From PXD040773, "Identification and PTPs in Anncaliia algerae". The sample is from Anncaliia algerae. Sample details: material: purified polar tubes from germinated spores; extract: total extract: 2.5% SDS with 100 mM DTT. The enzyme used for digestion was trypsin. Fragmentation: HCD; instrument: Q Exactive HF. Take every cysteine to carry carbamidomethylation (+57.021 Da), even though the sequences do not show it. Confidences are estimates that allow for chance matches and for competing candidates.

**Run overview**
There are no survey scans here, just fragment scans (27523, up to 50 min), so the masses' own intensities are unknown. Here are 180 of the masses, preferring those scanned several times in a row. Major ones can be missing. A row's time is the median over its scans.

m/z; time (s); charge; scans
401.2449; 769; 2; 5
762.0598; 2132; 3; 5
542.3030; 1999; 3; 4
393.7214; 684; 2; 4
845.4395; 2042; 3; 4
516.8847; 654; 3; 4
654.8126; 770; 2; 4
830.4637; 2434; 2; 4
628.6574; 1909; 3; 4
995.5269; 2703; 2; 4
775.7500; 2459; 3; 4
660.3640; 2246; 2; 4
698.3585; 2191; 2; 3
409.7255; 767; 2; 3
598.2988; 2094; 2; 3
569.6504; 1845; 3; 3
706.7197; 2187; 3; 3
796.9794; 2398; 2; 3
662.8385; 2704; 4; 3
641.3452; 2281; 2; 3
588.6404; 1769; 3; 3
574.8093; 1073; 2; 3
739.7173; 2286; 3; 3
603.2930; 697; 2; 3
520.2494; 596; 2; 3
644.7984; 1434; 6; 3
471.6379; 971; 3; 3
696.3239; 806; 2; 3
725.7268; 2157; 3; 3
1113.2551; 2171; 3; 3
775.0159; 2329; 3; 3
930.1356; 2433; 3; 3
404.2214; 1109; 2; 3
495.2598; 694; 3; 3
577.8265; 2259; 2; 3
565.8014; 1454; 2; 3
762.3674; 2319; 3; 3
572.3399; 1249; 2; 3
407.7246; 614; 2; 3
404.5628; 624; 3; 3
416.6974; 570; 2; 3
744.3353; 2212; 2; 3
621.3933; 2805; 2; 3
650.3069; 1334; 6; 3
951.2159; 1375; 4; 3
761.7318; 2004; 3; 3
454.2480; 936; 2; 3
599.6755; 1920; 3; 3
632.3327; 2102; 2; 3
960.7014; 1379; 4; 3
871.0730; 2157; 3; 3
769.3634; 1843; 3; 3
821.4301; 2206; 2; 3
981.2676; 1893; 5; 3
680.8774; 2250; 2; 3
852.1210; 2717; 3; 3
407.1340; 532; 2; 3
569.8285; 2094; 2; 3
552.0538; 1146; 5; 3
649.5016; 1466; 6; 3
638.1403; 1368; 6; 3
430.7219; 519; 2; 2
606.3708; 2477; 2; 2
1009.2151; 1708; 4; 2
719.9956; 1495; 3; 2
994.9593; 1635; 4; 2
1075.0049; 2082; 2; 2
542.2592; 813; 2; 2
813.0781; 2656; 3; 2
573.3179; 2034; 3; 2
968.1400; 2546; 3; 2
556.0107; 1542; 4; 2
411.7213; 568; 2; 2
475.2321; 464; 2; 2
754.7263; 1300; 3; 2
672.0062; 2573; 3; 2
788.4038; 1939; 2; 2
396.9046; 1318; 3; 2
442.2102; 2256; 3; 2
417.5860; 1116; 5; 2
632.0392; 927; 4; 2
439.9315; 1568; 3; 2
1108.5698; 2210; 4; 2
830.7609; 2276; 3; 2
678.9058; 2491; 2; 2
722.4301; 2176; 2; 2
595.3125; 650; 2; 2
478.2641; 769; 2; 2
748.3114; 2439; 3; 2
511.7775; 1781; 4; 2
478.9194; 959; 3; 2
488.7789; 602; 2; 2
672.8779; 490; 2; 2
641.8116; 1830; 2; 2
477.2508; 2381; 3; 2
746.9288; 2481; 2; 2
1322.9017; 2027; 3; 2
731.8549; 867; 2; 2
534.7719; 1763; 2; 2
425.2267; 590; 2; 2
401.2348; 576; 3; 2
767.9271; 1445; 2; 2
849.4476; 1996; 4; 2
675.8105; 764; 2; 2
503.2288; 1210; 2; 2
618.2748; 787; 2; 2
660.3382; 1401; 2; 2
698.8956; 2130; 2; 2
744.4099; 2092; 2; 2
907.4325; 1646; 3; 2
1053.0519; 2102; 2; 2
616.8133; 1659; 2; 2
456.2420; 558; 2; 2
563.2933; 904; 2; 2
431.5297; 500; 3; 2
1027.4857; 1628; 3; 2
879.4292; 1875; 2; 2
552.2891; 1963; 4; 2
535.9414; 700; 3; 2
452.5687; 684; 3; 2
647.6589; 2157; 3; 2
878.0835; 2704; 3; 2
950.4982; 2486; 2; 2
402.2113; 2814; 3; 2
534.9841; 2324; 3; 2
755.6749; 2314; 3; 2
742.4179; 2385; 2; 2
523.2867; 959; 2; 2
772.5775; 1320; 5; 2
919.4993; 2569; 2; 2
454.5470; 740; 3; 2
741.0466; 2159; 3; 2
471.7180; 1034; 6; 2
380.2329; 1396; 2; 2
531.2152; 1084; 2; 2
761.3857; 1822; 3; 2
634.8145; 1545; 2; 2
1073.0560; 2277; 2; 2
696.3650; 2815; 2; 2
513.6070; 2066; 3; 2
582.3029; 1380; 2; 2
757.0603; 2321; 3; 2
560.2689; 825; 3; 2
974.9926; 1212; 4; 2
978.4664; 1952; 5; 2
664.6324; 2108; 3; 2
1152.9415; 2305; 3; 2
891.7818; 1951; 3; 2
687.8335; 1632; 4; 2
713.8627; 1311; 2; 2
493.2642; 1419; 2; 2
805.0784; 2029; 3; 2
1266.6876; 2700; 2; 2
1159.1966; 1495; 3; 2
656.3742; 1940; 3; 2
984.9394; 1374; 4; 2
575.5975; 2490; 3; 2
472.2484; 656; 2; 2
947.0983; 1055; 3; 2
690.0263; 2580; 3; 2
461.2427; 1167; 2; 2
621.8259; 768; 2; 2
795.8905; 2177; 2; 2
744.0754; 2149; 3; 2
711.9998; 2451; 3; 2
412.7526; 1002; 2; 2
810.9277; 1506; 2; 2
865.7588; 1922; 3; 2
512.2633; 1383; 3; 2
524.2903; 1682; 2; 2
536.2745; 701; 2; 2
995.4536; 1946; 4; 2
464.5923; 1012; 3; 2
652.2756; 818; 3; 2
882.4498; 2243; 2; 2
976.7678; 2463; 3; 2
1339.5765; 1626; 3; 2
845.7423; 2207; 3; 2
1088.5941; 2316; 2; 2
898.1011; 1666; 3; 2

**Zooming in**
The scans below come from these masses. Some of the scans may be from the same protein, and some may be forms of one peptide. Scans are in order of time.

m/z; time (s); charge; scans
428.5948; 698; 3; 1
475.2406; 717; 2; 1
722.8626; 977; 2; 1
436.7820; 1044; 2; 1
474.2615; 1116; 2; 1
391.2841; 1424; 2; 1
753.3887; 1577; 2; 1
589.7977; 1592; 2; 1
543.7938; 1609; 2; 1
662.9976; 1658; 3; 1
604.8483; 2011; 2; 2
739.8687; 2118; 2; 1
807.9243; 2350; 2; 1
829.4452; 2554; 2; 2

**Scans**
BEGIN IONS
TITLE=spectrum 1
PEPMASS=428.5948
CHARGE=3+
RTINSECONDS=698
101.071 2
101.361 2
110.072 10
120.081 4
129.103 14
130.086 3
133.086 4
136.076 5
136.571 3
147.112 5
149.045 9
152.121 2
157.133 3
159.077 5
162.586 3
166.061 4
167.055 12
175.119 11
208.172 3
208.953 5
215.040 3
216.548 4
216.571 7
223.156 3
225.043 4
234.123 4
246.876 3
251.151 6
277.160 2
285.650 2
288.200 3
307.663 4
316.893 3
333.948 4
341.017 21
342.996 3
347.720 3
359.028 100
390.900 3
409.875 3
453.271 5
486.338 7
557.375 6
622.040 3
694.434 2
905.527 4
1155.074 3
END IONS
Annotation: imm(H) 110.072, y1 175.119, a2 223.156, b2 251.151, y6²⁺ 347.720, y10³⁺ 390.900, y8²⁺ 453.271, y4 486.338, y5 557.375, y6 694.434, y8 905.527
Possible identities:
1) LHKPNHAVIVR	high, 99%

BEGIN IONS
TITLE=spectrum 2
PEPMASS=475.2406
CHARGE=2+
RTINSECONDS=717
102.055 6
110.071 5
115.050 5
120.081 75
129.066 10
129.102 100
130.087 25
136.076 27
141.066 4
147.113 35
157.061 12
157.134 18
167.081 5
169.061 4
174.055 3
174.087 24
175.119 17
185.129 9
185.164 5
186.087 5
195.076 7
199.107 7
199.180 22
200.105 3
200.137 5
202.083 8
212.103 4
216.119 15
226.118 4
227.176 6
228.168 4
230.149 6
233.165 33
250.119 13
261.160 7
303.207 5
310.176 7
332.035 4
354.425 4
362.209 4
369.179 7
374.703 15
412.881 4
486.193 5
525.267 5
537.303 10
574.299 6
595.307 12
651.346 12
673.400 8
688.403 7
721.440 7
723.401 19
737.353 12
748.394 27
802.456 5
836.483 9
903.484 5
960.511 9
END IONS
Annotation: imm(F) 120.081, y1-H2O 129.102, y1-NH3 130.087, y1 147.113, a2 174.087, b2 202.083, y2-H2O 228.168, y7²⁺ 374.703, y5 537.303, y6 651.346, y7 748.394
Possible identities:
1) NSPNSFGVK	high, 99%

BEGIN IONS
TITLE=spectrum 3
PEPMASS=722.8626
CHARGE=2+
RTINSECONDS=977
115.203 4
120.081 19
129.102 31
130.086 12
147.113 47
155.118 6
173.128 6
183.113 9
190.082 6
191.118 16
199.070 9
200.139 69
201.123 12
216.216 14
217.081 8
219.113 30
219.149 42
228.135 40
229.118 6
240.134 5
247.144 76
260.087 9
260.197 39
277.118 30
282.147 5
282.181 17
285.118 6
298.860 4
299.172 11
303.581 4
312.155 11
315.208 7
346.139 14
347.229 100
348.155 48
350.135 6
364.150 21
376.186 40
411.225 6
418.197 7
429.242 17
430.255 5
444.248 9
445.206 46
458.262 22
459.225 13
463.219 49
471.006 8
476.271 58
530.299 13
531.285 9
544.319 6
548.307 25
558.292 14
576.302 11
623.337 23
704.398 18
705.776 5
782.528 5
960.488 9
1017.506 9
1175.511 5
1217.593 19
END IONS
Annotation: imm(F) 120.081, y1-H2O 129.102, y1-NH3 130.086, y1 147.113, a2 200.139, b2 228.135, b3-NH3 282.147, b3 299.172, y4 544.319, y9 960.488, y10 1017.506, y12 1217.593
Possible identities:
1) NIAEGGSTGNHLFK	fairly high, 90%

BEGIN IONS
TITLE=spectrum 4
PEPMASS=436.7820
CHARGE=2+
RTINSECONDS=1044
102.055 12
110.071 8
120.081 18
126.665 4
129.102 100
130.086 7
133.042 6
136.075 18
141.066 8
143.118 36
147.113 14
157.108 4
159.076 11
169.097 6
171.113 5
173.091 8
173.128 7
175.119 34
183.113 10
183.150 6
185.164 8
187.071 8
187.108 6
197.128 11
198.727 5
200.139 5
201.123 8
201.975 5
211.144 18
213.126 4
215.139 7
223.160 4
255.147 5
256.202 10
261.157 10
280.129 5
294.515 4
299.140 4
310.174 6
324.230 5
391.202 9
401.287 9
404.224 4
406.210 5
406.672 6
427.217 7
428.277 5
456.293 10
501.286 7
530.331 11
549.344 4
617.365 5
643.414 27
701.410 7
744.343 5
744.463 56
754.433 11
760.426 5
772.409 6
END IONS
Annotation: imm(E) 102.055, y1-H2O 157.108, y1 175.119, b2-NH3 213.126, y3 401.287, y4 530.331, y5 643.414, y6 744.463
Possible identities:
1) KTLELLR	high, 98%

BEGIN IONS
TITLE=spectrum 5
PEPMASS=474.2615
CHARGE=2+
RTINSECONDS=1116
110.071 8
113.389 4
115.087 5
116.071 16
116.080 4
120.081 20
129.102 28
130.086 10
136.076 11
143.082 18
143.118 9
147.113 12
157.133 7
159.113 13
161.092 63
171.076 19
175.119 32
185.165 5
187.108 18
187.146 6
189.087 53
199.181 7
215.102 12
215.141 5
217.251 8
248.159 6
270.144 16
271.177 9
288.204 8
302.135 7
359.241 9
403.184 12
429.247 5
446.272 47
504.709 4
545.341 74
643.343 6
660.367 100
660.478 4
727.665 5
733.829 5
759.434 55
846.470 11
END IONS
Annotation: internal SV-CO 159.113, a2 161.092, b2-H2O 171.076, y1 175.119, internal SV 187.108, b2 189.087, internal VD 215.102, b3-H2O 270.144, y2-NH3 271.177, y2 288.204, internal SVD 302.135, y3 359.241, b4 403.184, y4-NH3 429.247, y4 446.272, y5 545.341, y6-NH3 643.343, y6 660.367, y7 759.434, y8 846.470
Possible identities:
1) TSVDVSALR	high, 99%

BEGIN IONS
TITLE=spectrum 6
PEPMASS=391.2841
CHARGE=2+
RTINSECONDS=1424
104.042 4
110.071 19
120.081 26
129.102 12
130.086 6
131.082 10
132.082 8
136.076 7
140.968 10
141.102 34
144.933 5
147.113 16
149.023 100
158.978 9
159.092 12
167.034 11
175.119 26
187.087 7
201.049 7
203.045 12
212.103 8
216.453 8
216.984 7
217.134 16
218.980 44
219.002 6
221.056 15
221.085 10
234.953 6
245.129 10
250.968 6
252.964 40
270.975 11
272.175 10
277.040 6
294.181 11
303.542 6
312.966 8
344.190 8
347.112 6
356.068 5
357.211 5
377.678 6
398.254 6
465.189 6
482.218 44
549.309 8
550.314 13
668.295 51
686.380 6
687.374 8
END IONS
Annotation: no assignments
Possible identities: unknown

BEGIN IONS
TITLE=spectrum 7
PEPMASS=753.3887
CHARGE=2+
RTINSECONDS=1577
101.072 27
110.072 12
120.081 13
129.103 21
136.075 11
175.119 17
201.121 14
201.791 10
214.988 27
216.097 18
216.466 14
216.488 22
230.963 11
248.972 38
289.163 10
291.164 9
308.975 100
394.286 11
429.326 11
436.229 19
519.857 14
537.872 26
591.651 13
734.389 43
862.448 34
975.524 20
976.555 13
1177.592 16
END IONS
Annotation: imm(Q) 101.072, imm(F) 120.081, y1 175.119, b2 201.121, y2 289.163, y3 436.229, y6 734.389, y7 862.448, y8 975.524, y10 1177.592
Possible identities:
1) ISQSDIQGQIFNR	high, 99%

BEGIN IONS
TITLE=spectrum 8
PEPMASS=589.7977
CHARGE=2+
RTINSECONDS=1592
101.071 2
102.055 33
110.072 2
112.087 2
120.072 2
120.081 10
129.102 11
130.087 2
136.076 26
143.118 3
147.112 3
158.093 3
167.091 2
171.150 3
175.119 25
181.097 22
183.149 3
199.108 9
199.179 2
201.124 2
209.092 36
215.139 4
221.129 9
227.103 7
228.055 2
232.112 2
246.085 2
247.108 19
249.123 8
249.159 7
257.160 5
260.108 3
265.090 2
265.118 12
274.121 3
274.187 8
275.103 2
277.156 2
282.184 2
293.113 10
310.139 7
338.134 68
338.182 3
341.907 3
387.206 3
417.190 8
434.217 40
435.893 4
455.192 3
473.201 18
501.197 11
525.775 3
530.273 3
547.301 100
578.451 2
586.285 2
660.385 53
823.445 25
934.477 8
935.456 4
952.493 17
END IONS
Annotation: a1 102.055, imm(R-NH3) 112.087, imm(Y) 136.076, y1-NH3 158.093, y1 175.119, a2 199.108, b2-H2O 209.092, b2 227.103, internal CV-CO 232.112, internal YI-CO 249.159, y2-NH3 257.160, internal CV 260.108, internal EY-CO 265.118, internal LC 274.121, y2 274.187, internal EY-H2O 275.103, internal YI 277.156, internal EY 293.113, b3-H2O 338.134, internal ILC 387.206, y3-NH3 417.190, y3 434.217, b4-H2O 501.197, y4-NH3 530.273, y4 547.301, y5 660.385, y6 823.445, y7-H2O 934.477, y7-NH3 935.456, y7 952.493
Possible identities:
1) EPEYILCVR	high, 99%

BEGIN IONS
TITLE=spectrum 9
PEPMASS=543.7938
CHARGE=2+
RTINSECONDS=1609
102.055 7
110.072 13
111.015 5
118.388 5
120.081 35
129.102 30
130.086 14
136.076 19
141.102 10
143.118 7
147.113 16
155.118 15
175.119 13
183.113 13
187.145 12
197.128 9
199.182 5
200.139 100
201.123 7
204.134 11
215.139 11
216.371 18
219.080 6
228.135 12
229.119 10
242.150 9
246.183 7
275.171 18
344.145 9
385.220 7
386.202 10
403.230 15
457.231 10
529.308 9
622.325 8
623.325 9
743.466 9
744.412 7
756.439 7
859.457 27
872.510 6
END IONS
Annotation: y1-H2O 129.102, y1-NH3 130.086, y1 147.113, a2 200.139, internal ID-CO 201.123, y2 204.134, b2 228.135, internal ID 229.119, internal IQ 242.150, y3 275.171, internal IDD 344.145, y4-H2O 385.220, y4-NH3 386.202, y4 403.230, internal IDDL 457.231, y8 859.457
Possible identities:
1) NIDDLIQAGK	fairly high, 95%

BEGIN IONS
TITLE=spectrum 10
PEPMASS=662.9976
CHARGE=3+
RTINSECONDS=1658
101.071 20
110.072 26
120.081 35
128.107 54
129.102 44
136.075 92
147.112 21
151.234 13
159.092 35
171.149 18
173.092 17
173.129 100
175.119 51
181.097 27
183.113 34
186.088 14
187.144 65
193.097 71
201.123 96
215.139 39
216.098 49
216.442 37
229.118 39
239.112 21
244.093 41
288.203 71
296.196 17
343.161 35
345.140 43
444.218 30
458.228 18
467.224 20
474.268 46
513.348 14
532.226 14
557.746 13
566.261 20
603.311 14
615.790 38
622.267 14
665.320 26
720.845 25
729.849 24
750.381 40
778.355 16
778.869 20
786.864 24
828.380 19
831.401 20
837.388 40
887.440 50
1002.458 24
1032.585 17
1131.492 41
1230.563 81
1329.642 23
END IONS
Annotation: imm(H) 110.072, imm(F) 120.081, a2 173.129, y1 175.119, b2-H2O 183.113, internal TL-CO 187.144, b2 201.123, internal TL 215.139, internal TN 216.098, internal EV 229.118, internal NE 244.093, y2 288.203, b3-H2O 296.196, internal NEV 343.161, internal TNE 345.140, y7²⁺ 444.218, y4 474.268, y9-NH3²⁺ 557.746, y9²⁺ 566.261, y5 603.311, y10²⁺ 615.790, y11²⁺ 665.320, y12-H2O²⁺ 720.845, y12²⁺ 729.849, y6 750.381, y13-NH3²⁺ 778.355, y13²⁺ 786.864, y14-H2O²⁺ 828.380, y14²⁺ 837.388, y7 887.440, y8 1002.458, y9 1131.492, y10 1230.563, y11 1329.642
Possible identities:
1) VTLTNEVVEDHFEGEIR	high, 99%

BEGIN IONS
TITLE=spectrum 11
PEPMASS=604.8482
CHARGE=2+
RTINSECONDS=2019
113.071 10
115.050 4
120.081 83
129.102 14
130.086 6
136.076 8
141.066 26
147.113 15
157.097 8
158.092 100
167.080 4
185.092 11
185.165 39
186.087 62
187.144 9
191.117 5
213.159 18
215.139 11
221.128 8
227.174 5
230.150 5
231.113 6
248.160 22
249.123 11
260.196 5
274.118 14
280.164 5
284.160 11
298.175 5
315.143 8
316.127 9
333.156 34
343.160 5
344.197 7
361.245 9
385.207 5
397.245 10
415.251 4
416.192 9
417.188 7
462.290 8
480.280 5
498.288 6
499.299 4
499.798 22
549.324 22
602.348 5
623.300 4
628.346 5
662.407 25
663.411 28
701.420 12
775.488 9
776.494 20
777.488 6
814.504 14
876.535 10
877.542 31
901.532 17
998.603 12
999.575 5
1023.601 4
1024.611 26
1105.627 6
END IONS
Annotation: imm(F) 120.081, y1-H2O 129.102, y1-NH3 130.086, y1 147.113, a2 158.092, b2 186.087, internal TI-CO 187.144, internal TI 215.139, internal FT-CO 221.128, internal II 227.174, y2-H2O 230.150, internal FT-H2O 231.113, y2 248.160, internal FT 249.123, b3-H2O 315.143, b3-NH3 316.127, b3 333.156, y3 361.245, b4-H2O 416.192, y4 462.290, y5 549.324, y6 662.407, y7 775.488, y8 876.535, y9 1023.601
Possible identities:
1) NAFTIISTITK	high, 99%

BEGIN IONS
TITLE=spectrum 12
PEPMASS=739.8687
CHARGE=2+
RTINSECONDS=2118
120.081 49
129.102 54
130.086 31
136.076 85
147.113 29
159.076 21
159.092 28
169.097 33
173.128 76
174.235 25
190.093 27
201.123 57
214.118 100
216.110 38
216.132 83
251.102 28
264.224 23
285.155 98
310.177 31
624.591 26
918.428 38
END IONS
Annotation: imm(F) 120.081, y1-H2O 129.102, y1-NH3 130.086, imm(Y) 136.076, y1 147.113, b2 214.118, b3 285.155, y2 310.177, y8 918.428
Possible identities:
1) VNAYIAFGFADYK	fairly high, 90%

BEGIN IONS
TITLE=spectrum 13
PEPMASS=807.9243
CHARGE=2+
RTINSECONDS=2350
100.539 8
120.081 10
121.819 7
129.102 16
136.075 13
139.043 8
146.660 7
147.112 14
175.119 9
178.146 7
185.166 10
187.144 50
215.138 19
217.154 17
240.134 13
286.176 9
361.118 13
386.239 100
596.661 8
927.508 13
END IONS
Annotation: y1-H2O 129.102, y1 147.112, a2 187.144, b2 215.138, internal PAA 240.134, b3 286.176, internal AEC 361.118, y4 386.239, y9 927.508
Possible identities:
1) TIAECIADELIPAAK	fairly high, 90%

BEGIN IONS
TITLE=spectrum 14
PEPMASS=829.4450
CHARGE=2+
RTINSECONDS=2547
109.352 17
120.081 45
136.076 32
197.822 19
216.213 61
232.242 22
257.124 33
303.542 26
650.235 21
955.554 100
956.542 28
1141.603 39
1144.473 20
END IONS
Annotation: imm(F) 120.081, b3 257.124, y8 955.554, y9 1141.603
Possible identities:
1) AANFLWPFTLQPPR	low, 60%

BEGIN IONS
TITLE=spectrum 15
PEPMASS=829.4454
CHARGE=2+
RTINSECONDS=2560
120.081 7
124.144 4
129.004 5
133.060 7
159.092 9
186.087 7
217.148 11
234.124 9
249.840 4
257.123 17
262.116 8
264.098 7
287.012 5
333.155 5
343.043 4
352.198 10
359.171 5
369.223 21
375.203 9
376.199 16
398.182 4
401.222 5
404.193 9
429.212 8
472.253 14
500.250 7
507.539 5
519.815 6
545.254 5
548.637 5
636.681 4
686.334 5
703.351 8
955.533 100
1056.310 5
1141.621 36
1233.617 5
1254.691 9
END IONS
Annotation: imm(F) 120.081, imm(W) 159.092, internal AN 186.087, internal NF-CO 234.124, b3 257.123, internal NF 262.116, internal ANF 333.155, y3-NH3 352.198, y3 369.223, internal NFL 375.203, a4 376.199, b4 404.193, b5-NH3 500.250, b6-NH3 686.334, b6 703.351, y8 955.533, y9 1141.621, y10 1254.691
Possible identities:
1) AANFLWPFTLQPPR	fairly high, 90%

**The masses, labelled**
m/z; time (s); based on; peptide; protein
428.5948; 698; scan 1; LHKPNHAVIVR; Ribosomal protein L30P (A0A059EYW2)
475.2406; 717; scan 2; NSPNSFGVK; Ribosomal protein S7 (A0A059F1P6)
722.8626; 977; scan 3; NIAEGGSTGNHLFK; Ribosomal protein L30P (A0A059EYW2)
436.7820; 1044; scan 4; KTLELLR; Ribosomal protein L30P (A0A059EYW2)
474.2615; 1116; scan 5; TSVDVSALR; Ribosomal protein S7 (A0A059F1P6)
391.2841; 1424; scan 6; unknown; -
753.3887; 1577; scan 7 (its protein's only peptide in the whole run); ISQSDIQGQIFNR; Uncharacterized protein (A0A059EZ18) (rests on one peptide)
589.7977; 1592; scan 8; EPEYILCVR; Ribosomal protein L30P (A0A059EYW2)
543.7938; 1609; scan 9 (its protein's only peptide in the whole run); NIDDLIQAGK; 60S acidic ribosomal protein P2 (A0A059F175) (rests on one peptide)
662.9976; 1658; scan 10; VTLTNEVVEDHFEGEIR; Ribosomal protein L30P (A0A059EYW2)
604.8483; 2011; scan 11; NAFTIISTITK; Ribosomal protein S7 (A0A059F1P6)
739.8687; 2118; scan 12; VNAYIAFGFADYK; Ribosomal protein L30P (A0A059EYW2)
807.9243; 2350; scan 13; TIAECIADELIPAAK; Ribosomal protein S7 (A0A059F1P6)
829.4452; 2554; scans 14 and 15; AANFLWPFTLQPPR; Ribosomal protein L30P (A0A059EYW2)

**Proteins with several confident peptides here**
- Scans 1, 3, 4, 8, 10, 12 and 15: 7 peptides of Ribosomal protein L30P (H312_02531, A0A059EYW2). These scans cover residues 79-87, 100-117, 129-141, 160-176, 195-208 and 218-231 of its 240 residues. Scan 14 may belong here too.
- Scans 2, 5, 11 and 13: 4 peptides of Ribosomal protein S7 (H312_01494, A0A059F1P6). These scans cover residues 86-96, 128-136 and 159-182 of its 195 residues.